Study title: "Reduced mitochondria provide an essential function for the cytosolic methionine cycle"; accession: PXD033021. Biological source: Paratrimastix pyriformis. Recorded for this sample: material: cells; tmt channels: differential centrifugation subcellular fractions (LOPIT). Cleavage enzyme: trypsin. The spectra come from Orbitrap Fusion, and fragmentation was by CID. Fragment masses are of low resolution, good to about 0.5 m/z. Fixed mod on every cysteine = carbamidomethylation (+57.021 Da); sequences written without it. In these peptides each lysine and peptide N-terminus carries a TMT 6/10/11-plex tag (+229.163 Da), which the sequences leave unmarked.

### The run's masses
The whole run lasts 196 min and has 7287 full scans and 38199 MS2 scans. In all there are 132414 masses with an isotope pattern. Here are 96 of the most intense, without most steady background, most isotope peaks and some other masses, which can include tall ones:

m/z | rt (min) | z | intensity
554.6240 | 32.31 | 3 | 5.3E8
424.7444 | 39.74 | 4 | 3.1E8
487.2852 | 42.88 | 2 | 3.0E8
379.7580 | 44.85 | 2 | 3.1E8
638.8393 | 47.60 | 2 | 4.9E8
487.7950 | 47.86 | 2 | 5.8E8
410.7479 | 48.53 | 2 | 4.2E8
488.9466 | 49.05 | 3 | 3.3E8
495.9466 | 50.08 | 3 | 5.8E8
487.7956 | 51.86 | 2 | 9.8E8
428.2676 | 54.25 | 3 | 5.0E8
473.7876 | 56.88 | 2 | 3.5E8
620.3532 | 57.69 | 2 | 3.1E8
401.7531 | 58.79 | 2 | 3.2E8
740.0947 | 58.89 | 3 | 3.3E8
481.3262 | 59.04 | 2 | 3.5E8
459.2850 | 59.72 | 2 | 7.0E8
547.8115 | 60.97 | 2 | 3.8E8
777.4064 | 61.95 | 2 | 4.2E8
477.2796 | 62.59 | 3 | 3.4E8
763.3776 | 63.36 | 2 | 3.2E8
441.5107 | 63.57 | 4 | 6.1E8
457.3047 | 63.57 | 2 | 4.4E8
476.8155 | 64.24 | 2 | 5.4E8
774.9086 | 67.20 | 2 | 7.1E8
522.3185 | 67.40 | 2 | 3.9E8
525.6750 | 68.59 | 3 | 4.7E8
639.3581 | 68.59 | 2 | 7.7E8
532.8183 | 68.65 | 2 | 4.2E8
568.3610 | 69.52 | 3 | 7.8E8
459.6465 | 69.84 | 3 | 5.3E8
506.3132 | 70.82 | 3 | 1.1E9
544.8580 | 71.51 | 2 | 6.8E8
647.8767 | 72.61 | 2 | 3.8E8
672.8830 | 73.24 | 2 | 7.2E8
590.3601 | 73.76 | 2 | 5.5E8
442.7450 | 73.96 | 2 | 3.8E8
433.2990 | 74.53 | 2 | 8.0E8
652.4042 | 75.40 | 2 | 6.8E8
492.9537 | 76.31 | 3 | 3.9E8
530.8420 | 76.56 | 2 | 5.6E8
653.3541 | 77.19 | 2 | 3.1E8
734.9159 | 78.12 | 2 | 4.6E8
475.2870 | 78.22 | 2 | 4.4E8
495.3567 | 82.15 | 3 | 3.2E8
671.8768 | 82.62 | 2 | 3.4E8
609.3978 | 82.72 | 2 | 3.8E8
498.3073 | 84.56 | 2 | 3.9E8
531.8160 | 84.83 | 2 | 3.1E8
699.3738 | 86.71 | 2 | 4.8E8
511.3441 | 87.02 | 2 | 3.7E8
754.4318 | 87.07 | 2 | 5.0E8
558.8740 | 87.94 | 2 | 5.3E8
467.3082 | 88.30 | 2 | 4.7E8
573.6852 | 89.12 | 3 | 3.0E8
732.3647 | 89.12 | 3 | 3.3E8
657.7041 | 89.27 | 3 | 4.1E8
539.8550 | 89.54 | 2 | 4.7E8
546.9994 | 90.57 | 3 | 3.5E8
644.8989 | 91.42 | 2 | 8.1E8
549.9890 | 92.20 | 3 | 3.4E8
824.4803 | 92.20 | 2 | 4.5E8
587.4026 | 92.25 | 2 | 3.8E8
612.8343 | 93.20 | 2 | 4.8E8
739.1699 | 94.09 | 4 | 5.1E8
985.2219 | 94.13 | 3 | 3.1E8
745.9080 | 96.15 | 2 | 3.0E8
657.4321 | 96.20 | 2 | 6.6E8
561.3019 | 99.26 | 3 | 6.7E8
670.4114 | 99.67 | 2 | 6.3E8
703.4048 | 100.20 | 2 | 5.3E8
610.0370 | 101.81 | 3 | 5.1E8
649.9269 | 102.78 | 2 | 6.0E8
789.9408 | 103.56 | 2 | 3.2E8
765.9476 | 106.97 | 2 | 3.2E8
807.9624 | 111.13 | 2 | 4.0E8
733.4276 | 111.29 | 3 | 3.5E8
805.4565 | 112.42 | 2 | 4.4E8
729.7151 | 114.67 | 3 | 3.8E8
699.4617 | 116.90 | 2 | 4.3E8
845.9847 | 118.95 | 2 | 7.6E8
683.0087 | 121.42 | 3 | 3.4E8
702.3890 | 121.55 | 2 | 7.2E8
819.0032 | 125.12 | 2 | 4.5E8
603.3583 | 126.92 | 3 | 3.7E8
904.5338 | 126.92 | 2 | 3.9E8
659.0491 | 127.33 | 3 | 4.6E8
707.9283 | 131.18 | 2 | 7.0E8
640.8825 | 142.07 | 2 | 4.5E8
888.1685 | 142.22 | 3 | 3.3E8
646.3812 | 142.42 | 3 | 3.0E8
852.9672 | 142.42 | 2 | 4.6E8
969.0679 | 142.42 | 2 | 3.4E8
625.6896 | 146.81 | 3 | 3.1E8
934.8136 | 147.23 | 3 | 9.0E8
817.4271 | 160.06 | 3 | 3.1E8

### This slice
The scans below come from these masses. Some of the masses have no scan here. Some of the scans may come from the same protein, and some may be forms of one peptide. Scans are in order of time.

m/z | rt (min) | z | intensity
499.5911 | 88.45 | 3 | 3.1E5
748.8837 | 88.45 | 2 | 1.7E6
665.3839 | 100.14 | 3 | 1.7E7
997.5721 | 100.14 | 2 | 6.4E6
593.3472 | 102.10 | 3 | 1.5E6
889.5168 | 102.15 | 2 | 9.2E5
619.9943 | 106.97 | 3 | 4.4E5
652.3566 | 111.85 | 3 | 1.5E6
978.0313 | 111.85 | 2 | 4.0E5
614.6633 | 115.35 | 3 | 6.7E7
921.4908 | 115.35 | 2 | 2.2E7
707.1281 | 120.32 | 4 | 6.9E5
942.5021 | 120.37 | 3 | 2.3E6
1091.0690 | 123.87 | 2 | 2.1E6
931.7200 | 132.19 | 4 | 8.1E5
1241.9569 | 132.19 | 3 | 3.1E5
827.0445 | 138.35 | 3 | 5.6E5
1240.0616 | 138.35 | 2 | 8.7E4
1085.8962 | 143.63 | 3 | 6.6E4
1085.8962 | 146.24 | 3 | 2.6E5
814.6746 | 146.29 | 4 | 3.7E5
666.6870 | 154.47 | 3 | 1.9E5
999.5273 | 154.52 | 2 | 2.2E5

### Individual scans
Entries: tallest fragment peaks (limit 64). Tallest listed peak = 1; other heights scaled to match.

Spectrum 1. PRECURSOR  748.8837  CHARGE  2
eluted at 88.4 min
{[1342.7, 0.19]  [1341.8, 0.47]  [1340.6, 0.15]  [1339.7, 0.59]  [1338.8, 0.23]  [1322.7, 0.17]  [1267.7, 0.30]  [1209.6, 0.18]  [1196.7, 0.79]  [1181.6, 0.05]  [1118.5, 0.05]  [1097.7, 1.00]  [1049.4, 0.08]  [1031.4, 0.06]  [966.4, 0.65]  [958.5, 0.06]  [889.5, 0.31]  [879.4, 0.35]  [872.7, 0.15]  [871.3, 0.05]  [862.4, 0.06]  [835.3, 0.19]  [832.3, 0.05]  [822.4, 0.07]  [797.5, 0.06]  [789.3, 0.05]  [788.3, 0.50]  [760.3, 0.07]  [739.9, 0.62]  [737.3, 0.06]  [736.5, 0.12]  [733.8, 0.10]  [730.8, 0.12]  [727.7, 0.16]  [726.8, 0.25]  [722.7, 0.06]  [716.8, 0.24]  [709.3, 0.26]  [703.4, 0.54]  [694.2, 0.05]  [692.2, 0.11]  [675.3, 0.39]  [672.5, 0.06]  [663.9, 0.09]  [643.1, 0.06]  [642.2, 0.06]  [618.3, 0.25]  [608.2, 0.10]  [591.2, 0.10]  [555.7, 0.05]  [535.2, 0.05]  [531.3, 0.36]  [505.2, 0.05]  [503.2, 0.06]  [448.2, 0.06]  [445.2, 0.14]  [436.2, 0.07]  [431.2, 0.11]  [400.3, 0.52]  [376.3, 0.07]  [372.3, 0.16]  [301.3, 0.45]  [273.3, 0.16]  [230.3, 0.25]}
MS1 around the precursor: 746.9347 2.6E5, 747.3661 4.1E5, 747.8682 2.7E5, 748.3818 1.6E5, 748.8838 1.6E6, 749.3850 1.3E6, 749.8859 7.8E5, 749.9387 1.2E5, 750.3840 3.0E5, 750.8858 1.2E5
Candidate: AVMSGITCCLR
Probability: 0.99
Protein: Tubulin beta chain (PAPYR_744, A0ABQ8UUD6)
Matched peaks:
  273.3 a1
  301.3 b1
  372.3 a2
  400.3 b2
  431.2 y3-NH3 or y7-H2O++
  448.2 y3
  503.2 a3
  531.3 b3
  591.2 y4-NH3
  608.2 y4
  618.3 b4
  675.3 b5
  692.2 y5-NH3
  709.3 y5
  739.9 prec-H2O++
  788.3 b6
  789.3 b6 iso1
  822.4 y6
  862.4 y7-NH3
  871.3 b7-H2O
  879.4 y7
  889.5 b7
  966.4 y8
  1031.4 b8-H2O
  1049.4 b8
  1097.7 y9
  1181.6 a9
  1196.7 y10
  1209.6 b9
  1322.7 b10

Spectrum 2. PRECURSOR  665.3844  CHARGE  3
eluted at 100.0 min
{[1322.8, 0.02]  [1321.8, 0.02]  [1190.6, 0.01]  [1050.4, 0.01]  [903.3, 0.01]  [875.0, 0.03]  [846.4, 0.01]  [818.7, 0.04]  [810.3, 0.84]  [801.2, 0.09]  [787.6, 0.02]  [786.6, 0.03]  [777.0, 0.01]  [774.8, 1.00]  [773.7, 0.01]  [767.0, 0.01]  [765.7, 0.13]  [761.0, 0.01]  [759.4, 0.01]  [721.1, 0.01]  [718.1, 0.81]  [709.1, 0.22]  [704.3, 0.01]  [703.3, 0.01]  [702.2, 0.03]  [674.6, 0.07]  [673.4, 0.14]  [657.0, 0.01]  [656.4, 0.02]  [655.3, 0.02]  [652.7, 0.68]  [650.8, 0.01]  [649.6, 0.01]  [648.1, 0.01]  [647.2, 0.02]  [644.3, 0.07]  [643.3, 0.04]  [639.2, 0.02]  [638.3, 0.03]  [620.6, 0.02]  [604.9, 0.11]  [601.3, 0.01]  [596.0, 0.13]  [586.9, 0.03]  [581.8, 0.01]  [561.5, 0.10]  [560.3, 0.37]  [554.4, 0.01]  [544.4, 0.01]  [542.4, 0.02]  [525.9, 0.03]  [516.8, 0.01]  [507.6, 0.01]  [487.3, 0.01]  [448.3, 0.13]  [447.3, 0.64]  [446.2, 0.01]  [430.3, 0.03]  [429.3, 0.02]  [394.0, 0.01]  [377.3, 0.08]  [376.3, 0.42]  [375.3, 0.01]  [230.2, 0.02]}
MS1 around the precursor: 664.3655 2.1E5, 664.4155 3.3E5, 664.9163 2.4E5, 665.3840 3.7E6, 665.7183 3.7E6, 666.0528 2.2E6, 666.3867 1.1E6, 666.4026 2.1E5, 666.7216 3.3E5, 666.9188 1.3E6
Candidate: SLGGGTGSGM[+15.9949]GTLLIAK
Probability: 0.99
Protein: Tubulin beta chain (PAPYR_744, A0ABQ8UUD6)
Matched peaks:
  376.3 y1
  377.3 y1 iso1
  429.3 y2-H2O
  447.3 y2
  448.3 y2 iso1
  525.9 b10++
  560.3 y3
  561.5 y3 iso1
  596.0 b12-H2O++
  604.9 b12++
  673.4 y4
  674.6 y4 iso1
  702.2 b6
  703.3 b6 iso1
  709.1 b14-H2O++
  718.1 b14++
  765.7 b15-H2O++
  774.8 b15++
  786.6 y5
  787.6 y5 iso1
  801.2 b16-H2O++
  810.3 b16++
  846.4 b8
  1050.4 b10

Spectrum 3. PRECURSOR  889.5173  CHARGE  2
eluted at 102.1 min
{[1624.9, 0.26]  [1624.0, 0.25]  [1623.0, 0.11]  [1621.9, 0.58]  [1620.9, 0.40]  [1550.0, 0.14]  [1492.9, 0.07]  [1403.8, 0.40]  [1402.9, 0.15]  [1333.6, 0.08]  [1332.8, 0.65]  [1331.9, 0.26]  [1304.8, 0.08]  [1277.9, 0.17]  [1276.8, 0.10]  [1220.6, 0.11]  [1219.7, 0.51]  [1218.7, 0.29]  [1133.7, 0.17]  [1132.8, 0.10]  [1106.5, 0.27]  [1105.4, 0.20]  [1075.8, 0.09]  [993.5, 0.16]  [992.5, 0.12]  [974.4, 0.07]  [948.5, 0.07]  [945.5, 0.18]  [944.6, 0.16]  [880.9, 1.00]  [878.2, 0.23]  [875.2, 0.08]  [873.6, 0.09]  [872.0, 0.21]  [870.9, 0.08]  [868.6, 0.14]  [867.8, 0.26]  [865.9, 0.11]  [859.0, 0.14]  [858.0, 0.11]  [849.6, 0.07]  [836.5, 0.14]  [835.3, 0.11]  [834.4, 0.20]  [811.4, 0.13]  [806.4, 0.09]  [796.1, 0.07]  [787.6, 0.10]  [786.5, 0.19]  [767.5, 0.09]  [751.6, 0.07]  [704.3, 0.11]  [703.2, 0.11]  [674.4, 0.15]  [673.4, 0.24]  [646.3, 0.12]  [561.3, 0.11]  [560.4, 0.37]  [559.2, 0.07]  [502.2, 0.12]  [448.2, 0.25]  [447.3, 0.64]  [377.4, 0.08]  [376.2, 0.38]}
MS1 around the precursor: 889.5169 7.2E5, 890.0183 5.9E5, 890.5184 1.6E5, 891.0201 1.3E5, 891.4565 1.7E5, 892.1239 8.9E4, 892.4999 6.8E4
Compared with scan 2, this peptide measures about 216.11 Da lighter. The peaks in common include that scan's y1, y2, y3, y4 and y5. Moved by the same mass: that scan's b10 to 834.4 (b8 here).
Candidate: GGGTGSGMGTLLIAK
Probability: 0.99
Protein: Tubulin beta chain (PAPYR_744, A0ABQ8UUD6)
Matched peaks:
  376.2 y1
  447.3 y2
  448.2 y2 iso1
  502.2 b4
  559.2 b5
  560.4 y3
  561.3 y3 iso1
  646.3 b6
  673.4 y4
  703.2 b7
  786.5 y5
  787.6 y5 iso1
  806.4 a8
  834.4 b8
  835.3 b8 iso1
  880.9 prec-H2O++
  944.6 y7
  974.4 b10-H2O
  992.5 b10
  1075.8 y8
  1105.4 b11
  1132.8 y9
  1218.7 b12
  1219.7 y10
  1220.6 y10 iso1
  1276.8 y11
  1402.9 b14

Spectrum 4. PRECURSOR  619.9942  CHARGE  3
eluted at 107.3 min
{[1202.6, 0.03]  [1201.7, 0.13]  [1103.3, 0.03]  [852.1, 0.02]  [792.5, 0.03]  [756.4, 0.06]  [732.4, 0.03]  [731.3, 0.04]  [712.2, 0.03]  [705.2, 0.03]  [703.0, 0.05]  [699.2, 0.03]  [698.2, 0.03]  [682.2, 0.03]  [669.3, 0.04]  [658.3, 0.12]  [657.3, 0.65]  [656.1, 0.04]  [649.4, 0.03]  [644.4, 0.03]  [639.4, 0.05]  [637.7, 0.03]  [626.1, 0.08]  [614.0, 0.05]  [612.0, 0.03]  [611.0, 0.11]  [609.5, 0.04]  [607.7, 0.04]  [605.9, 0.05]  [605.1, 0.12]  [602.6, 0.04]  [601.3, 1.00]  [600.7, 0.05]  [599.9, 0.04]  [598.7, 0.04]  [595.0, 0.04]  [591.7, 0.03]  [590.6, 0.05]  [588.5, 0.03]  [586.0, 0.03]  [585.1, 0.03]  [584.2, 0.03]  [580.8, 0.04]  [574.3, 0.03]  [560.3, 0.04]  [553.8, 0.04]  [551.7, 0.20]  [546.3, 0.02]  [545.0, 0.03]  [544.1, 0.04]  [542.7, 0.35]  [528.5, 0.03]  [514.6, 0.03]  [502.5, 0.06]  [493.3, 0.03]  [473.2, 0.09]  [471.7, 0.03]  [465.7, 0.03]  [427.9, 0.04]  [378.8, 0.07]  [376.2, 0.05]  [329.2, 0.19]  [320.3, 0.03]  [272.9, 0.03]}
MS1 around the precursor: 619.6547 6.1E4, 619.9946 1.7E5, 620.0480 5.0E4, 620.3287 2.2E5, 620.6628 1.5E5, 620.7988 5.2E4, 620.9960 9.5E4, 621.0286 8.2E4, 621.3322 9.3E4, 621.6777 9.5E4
Candidate: M[+15.9949]MCTFSVVPSPK
Probability: 0.75
Could also be: MM[+15.9949]CTFSVVPSPK (confidence 0.25)
Protein: Tubulin beta chain (PAPYR_744, A0ABQ8UUD6)
Matched peaks, taking the likeliest candidate:
  329.2 y4++
  376.2 y1
  378.8 y5++
  473.2 y2
  542.7 b7-H2O++
  551.7 b7++
  560.3 y3
  601.3 b8++
  657.3 y4
  658.3 y4 iso1
  756.4 y5
  1201.7 b8
  1202.6 b8 iso1

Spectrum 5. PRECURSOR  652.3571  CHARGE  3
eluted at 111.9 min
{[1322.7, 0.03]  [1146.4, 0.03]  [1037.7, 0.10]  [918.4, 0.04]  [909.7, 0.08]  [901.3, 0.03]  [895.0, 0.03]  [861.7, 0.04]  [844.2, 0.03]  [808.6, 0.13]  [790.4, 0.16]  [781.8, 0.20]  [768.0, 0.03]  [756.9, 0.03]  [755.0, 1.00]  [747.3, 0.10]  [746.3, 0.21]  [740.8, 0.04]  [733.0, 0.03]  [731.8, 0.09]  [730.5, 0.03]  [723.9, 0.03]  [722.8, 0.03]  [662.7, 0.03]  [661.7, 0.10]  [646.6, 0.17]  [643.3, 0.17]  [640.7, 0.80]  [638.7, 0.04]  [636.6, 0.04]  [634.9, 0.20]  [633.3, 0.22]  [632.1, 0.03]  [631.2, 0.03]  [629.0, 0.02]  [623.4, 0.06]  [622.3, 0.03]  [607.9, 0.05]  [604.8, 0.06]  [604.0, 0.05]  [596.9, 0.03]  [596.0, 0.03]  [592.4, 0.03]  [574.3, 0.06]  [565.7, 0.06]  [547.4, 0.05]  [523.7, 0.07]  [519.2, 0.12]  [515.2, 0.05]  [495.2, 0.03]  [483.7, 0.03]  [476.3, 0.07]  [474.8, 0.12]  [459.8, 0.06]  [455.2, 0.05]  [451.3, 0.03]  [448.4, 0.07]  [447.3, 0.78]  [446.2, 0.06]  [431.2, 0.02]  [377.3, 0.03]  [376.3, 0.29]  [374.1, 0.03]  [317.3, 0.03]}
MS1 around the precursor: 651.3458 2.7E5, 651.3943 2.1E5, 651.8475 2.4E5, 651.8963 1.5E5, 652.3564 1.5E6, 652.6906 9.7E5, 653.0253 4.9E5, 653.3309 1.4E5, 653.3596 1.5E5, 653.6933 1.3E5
Candidate: FVFGQTGAGNNWAK
Probability: 0.99
Protein: Tubulin beta chain (PAPYR_744, A0ABQ8UUD6)
Matched peaks:
  376.3 y1
  447.3 y2
  474.8 b7-H2O++
  476.3 b2
  483.7 b7++
  495.2 y7++
  519.2 b8++
  523.7 y8++
  574.3 y9++
  604.8 b10++
  623.4 b3
  633.3 y3
  646.6 prec-H2O+++
  661.7 b11++
  731.8 y12-NH3++ or y12-H2O++
  746.3 b12-H2O++ or b12-NH3++
  755.0 b12++
  808.6 b5
  861.7 y5
  909.7 b6
  918.4 y6
  1037.7 b8
  1322.7 b11

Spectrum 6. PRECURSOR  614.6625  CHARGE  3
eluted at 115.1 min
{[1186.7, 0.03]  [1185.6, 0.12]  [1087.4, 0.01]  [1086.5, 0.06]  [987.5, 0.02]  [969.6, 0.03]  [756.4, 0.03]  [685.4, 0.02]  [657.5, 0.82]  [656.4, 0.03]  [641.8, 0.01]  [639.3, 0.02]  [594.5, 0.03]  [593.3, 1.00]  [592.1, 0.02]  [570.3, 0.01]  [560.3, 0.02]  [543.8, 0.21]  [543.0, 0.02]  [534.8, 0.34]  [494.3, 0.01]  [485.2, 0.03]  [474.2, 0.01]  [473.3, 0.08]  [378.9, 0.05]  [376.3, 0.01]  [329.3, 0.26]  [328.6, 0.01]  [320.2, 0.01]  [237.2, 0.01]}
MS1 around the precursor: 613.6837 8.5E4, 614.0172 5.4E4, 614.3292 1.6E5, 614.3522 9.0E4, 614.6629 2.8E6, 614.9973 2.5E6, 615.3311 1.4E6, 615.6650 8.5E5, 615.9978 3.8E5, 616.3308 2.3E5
Candidate: MMCTFSVVPSPK
Probability: 0.99
Protein: Tubulin beta chain (PAPYR_744, A0ABQ8UUD6)
Matched peaks:
  329.3 y4++
  376.3 y1
  378.9 y5++
  473.3 y2
  474.2 y2 iso1
  485.2 b6-H2O++
  534.8 b7-H2O++
  543.8 b7++
  560.3 y3
  593.3 b8++
  657.5 y4
  756.4 y5
  969.6 b6-H2O
  987.5 b6
  1086.5 b7
  1087.4 b7 iso1
  1185.6 b8
  1186.7 b8 iso1

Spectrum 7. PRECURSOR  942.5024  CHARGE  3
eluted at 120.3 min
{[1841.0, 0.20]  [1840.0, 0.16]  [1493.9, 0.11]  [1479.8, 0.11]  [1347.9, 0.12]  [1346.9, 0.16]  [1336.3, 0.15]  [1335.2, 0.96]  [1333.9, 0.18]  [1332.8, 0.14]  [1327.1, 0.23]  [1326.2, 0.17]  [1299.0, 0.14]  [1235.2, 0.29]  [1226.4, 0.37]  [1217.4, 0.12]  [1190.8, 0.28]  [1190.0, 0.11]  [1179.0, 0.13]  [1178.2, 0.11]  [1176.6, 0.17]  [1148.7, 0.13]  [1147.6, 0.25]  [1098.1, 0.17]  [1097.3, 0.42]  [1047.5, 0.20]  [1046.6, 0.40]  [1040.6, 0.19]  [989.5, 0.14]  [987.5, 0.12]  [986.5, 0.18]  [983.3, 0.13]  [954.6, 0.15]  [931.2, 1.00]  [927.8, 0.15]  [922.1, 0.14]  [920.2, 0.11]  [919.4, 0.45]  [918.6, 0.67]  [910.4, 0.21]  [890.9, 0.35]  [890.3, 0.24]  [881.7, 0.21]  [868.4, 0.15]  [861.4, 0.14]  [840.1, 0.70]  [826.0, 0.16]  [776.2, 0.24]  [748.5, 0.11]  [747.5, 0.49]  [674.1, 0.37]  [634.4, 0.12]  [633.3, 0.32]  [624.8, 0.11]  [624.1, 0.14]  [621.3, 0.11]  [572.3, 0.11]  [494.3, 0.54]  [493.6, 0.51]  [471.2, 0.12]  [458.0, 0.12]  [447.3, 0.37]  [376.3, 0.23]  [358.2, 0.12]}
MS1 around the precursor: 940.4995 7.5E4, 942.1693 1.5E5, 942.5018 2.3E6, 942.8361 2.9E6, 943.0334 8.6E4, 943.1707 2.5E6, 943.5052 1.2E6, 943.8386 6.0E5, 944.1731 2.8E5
Against scan 5, this peptide measures about 870.44 Da heavier. Shared peaks include scan 5's y1, y2, y3, y5 and y6. Moved by the same mass, divided by the ion's charge: that scan's b2 to 1346.9 (b9 here), b3 to 1493.9 (b10 here), b8++ to 954.6 (b15++ here), b11++ to 1097.3 (b18++ here), b12++ to 1190.0 (b19++ here).
Candidate: QIFRPDNFVFGQTGAGNNWAK
Probability: 0.99
Protein: Tubulin beta chain (PAPYR_744, A0ABQ8UUD6)
Matched peaks:
  358.2 b1
  376.3 y1
  447.3 y2
  471.2 b2
  493.6 b6++
  624.8 b8++
  633.3 y3
  634.4 y3 iso1
  674.1 b9++
  747.5 y4
  748.5 y4 iso1
  776.2 b11++
  840.1 b12++
  861.4 y5
  890.9 b13++
  918.6 y6
  919.4 y6 iso1
  954.6 b15++
  983.3 b16++
  986.5 b6
  987.5 b6 iso1
  989.5 y7
  1046.6 y8
  1047.5 y8 iso1
  1097.3 b18++
  1147.6 y9
  1148.7 y9 iso1
  1178.2 y19++
  1190.0 b19++
  1332.8 y11
  1346.9 b9
  1347.9 b9 iso1
  1479.8 y12
  1493.9 b10
  1840.0 y15
  1841.0 y15 iso1

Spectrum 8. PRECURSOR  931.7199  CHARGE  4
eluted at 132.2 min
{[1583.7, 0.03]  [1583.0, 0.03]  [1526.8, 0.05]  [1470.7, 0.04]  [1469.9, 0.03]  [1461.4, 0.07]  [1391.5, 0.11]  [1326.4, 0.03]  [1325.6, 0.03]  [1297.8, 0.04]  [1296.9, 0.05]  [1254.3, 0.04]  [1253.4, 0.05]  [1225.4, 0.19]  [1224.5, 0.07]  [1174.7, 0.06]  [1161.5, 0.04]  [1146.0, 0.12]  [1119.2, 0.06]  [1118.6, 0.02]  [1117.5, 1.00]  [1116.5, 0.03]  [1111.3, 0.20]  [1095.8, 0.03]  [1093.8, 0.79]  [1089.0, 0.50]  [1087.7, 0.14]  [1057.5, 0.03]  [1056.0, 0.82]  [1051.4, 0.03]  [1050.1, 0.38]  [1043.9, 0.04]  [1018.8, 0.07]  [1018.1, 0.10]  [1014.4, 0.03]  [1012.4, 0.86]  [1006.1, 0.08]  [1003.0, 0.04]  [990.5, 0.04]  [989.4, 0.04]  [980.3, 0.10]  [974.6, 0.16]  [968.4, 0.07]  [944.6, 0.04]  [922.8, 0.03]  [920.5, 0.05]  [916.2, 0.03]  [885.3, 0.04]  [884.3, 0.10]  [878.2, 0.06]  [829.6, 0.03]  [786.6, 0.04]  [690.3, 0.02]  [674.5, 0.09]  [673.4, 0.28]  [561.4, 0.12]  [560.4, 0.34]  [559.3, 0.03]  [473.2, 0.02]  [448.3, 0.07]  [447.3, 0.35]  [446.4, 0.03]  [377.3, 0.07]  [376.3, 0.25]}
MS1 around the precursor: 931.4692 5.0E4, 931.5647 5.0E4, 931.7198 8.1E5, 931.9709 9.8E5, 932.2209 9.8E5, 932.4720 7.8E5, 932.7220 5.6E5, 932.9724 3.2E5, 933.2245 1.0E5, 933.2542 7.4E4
Compared with scan 3, the neutral mass is about 1945.83 Da heavier. Recurring here: that scan's y1, y2, y3, y4, y5 and y7.
Candidate: EAESCDCLQGFQIAHSLGGGTGSGMGTLLIAK
Probability: 0.90
Protein: Tubulin beta chain (PAPYR_744, A0ABQ8UUD6)
Matched peaks:
  376.3 y1
  377.3 y1 iso1
  447.3 y2
  448.3 y2 iso1
  559.3 b3
  560.4 y3
  561.4 y3 iso1
  673.4 y4
  674.5 y4 iso1
  786.6 y5
  944.6 y7
  1056.0 y29+++
  1146.0 b19++
  1224.5 b21++
  1469.9 b27++

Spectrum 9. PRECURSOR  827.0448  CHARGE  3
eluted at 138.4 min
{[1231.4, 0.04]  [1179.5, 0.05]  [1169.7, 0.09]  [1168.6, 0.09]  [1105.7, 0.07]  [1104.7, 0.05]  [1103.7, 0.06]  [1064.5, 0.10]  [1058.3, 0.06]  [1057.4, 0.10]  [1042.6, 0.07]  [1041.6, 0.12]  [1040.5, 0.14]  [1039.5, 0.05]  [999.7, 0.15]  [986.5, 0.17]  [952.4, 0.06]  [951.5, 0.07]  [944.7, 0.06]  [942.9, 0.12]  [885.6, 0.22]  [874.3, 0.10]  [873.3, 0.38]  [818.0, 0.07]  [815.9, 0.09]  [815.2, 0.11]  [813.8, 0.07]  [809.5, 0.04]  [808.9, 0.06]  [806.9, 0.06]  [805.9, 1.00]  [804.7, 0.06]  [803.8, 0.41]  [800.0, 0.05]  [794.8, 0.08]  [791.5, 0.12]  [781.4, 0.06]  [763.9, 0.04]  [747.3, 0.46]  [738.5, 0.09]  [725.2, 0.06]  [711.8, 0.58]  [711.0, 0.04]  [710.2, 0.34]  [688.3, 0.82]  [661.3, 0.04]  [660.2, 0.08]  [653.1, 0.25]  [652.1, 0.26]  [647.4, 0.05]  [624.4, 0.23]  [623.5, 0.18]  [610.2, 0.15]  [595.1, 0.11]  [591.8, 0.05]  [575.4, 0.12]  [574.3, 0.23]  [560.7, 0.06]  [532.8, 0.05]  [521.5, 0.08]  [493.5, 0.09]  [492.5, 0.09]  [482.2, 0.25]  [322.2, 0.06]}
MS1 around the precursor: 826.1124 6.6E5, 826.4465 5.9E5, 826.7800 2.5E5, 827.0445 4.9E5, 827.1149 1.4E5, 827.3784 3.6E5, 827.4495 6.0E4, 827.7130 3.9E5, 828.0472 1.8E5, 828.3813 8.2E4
Candidate: SDEVMCIDNEALYDICFR
Probability: 0.99
Protein: Tubulin beta chain (PAPYR_744, A0ABQ8UUD6)
Matched peaks:
  322.2 y2
  482.2 y3
  595.1 y4
  647.4 b9++
  660.2 b4
  661.3 b4 iso1
  710.2 y5
  711.0 y5 iso1
  711.8 b10++
  747.3 b11++
  791.5 b5
  794.8 b12-H2O++
  803.8 b12++
  873.3 y6
  874.3 y6 iso1
  885.6 b13++
  942.9 b14++
  986.5 y7
  999.7 b15++
  1039.5 y8-H2O
  1040.5 y8-NH3
  1041.6 y8-NH3 iso1
  1057.4 y8
  1058.3 y8 iso1
  1064.5 b7
  1179.5 b8

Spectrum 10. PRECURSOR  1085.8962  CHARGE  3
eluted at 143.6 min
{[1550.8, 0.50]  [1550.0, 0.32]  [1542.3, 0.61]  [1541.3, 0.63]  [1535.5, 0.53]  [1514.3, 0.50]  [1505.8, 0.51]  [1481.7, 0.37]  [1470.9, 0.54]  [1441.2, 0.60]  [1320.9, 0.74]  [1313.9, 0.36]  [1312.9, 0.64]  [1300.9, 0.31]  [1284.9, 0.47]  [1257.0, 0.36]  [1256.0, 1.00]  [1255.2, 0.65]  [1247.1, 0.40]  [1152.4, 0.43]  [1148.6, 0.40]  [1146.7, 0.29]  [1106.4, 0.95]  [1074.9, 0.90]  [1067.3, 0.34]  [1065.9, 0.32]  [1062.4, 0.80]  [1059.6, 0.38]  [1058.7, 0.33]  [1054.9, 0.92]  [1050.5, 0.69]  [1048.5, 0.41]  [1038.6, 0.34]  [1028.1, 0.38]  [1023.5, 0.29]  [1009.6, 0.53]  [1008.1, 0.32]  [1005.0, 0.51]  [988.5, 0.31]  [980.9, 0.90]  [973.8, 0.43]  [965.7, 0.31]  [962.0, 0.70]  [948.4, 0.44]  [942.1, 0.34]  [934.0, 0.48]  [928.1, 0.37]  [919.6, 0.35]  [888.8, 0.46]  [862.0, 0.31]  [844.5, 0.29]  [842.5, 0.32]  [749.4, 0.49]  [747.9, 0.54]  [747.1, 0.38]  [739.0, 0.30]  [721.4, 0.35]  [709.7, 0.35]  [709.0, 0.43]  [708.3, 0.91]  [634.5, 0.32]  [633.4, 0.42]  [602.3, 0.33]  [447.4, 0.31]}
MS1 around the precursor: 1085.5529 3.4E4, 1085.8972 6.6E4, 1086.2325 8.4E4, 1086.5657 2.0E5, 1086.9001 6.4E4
Relative to scan 7, the neutral mass is about 430.18 Da heavier. The peaks in common include scan 7's y2 and y3. Shifted by that mass, divided by the ion's charge: that scan's b9++ to 888.8 (b14++ here), b12++ to 1054.9 (b17++ here).
Candidate: AGPFGQIFRPDNFVFGQTGAGN[+0.9840]NWAK
Probability: 0.75
Could also be: AGPFGQIFRPDNFVFGQTGAGNN[+0.9840]WAK (confidence 0.15)
Protein: Tubulin beta chain (PAPYR_744, A0ABQ8UUD6)
Matched peaks, taking the likeliest candidate:
  447.4 y2
  602.3 b4
  633.4 y3
  844.5 y5-H2O
  888.8 b14++
  919.6 y6
  962.0 b15++
  1054.9 b17++
  1148.6 y9
  1255.2 b22++
  1300.9 b10

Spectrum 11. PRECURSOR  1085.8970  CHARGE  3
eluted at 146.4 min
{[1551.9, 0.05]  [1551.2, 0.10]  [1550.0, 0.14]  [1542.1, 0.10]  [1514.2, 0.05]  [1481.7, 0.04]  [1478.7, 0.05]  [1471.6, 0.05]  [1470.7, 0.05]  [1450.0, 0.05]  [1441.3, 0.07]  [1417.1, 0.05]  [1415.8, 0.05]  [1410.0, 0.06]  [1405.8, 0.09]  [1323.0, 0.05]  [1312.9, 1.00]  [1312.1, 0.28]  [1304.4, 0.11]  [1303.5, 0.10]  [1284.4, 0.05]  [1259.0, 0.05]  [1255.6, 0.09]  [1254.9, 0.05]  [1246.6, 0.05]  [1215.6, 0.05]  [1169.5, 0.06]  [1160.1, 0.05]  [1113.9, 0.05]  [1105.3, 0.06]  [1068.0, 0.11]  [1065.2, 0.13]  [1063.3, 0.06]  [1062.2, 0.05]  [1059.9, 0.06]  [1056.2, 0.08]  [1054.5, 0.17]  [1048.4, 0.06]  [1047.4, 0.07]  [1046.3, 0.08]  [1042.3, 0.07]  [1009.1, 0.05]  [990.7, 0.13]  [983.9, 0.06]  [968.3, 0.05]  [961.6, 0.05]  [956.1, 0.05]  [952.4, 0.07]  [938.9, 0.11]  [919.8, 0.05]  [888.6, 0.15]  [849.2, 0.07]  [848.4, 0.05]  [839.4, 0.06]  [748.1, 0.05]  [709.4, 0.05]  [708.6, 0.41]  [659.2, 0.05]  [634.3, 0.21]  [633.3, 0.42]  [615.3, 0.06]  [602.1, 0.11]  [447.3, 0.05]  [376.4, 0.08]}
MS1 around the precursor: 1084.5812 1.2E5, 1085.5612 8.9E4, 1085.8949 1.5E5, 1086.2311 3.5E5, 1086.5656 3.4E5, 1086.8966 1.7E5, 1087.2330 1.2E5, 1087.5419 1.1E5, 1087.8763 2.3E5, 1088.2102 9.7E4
Relative to scan 7, this peptide measures about 430.18 Da heavier. Shared peaks include that scan's y2 and y3. Moved by the same mass, divided by the ion's charge: that scan's b6++ to 708.6 (b11++ here), b18++ to 1312.1 (b23++ here).
Candidate: AGPFGQIFRPDNFVFGQTGAGNN[+0.9840]WAK
Probability: 0.95
Protein: Tubulin beta chain (PAPYR_744, A0ABQ8UUD6)
Matched peaks:
  447.3 y2
  602.1 b4
  615.3 y3-H2O
  633.3 y3
  634.3 y3 iso1
  659.2 b5
  708.6 b11++
  888.6 b14++
  990.7 b16++
  1054.5 b17++
  1303.5 b23-NH3++ or b23-H2O++
  1312.1 b23++
  1415.8 b11

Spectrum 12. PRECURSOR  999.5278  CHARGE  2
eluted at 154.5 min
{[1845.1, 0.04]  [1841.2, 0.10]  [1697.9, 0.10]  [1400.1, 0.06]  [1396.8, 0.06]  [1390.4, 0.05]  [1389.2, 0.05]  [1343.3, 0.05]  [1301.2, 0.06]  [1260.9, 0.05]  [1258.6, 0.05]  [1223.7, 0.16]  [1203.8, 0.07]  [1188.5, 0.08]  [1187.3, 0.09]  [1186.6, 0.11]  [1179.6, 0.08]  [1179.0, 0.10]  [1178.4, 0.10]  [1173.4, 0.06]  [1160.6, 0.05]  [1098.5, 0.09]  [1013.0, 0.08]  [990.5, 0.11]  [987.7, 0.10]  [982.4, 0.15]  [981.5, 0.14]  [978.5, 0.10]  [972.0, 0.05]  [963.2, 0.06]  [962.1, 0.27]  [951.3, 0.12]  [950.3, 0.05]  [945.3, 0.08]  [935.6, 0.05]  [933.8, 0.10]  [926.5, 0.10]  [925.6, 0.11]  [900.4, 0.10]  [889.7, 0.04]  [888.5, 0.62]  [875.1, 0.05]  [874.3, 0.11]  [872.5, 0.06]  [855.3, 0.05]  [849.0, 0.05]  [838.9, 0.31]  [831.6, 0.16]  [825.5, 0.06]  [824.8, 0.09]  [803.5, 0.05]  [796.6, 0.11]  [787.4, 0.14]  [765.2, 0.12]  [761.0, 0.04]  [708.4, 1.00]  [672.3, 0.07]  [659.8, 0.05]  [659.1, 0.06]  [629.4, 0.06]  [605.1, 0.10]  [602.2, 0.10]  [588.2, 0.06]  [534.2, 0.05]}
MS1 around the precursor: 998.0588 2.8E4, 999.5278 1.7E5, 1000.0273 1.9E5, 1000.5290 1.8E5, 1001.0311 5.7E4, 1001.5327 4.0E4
Against scan 11, the neutral mass is about 1257.63 Da lighter. The peaks in common include that scan's b4, b5, b11++ and b14++.
Candidate: AGPFGQIFRPDNFVFG
Probability: 0.99
Protein: Tubulin beta chain (PAPYR_744, A0ABQ8UUD6)
Matched peaks:
  602.2 b4
  659.1 b5
  708.4 b11++
  787.4 b6
  838.9 b13++
  872.5 a7
  888.5 b14++
  900.4 b7
  951.3 y8
  962.1 b15++
  990.5 prec-H2O++
  1098.5 y9
  1186.6 b9-NH3
  1203.8 b9
  1396.8 y12
  1697.9 y15

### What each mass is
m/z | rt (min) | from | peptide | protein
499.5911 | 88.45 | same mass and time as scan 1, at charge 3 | AVMSGITCCLR | Tubulin beta chain (A0ABQ8UUD6)
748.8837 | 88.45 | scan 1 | AVMSGITCCLR | Tubulin beta chain (A0ABQ8UUD6)
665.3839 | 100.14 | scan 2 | SLGGGTGSGM[+15.9949]GTLLIAK | Tubulin beta chain (A0ABQ8UUD6)
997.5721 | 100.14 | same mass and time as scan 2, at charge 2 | SLGGGTGSGM[+15.9949]GTLLIAK | Tubulin beta chain (A0ABQ8UUD6)
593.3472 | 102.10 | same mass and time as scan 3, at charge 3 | GGGTGSGMGTLLIAK | Tubulin beta chain (A0ABQ8UUD6)
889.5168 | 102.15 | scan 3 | GGGTGSGMGTLLIAK | Tubulin beta chain (A0ABQ8UUD6)
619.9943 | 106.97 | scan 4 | M[+15.9949]MCTFSVVPSPK (site uncertain) | Tubulin beta chain (A0ABQ8UUD6)
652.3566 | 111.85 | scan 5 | FVFGQTGAGNNWAK | Tubulin beta chain (A0ABQ8UUD6)
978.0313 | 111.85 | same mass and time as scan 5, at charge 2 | FVFGQTGAGNNWAK | Tubulin beta chain (A0ABQ8UUD6)
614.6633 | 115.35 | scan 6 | MMCTFSVVPSPK | Tubulin beta chain (A0ABQ8UUD6)
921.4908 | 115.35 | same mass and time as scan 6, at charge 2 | MMCTFSVVPSPK | Tubulin beta chain (A0ABQ8UUD6)
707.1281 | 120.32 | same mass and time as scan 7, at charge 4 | QIFRPDNFVFGQTGAGNNWAK | Tubulin beta chain (A0ABQ8UUD6)
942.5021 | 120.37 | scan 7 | QIFRPDNFVFGQTGAGNNWAK | Tubulin beta chain (A0ABQ8UUD6)
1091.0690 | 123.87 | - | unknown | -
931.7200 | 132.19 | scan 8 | EAESCDCLQGFQIAHSLGGGTGSGMGTLLIAK | Tubulin beta chain (A0ABQ8UUD6)
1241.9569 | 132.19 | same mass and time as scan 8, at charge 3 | EAESCDCLQGFQIAHSLGGGTGSGMGTLLIAK | Tubulin beta chain (A0ABQ8UUD6)
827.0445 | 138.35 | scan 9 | SDEVMCIDNEALYDICFR | Tubulin beta chain (A0ABQ8UUD6)
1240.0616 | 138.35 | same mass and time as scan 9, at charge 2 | SDEVMCIDNEALYDICFR | Tubulin beta chain (A0ABQ8UUD6)
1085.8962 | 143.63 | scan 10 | AGPFGQIFRPDNFVFGQTGAGN[+0.9840]NWAK (site uncertain) | Tubulin beta chain (A0ABQ8UUD6)
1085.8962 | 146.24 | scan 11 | AGPFGQIFRPDNFVFGQTGAGNN[+0.9840]WAK | Tubulin beta chain (A0ABQ8UUD6)
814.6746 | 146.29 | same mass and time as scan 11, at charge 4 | AGPFGQIFRPDNFVFGQTGAGNN[+0.9840]WAK | Tubulin beta chain (A0ABQ8UUD6)
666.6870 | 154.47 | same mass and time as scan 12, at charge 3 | AGPFGQIFRPDNFVFG | Tubulin beta chain (A0ABQ8UUD6)
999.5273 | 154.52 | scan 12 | AGPFGQIFRPDNFVFG | Tubulin beta chain (A0ABQ8UUD6)

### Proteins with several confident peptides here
- Scans 1, 2, 3, 4, 5, 6, 7, 8, 9, 10, 11 and 12: 10 peptides of Tubulin beta chain (PAPYR_744, A0ABQ8UUD6). These scans cover residues 78-103, 123-154, 163-174, 196-213 and 231-241 of its 452 residues.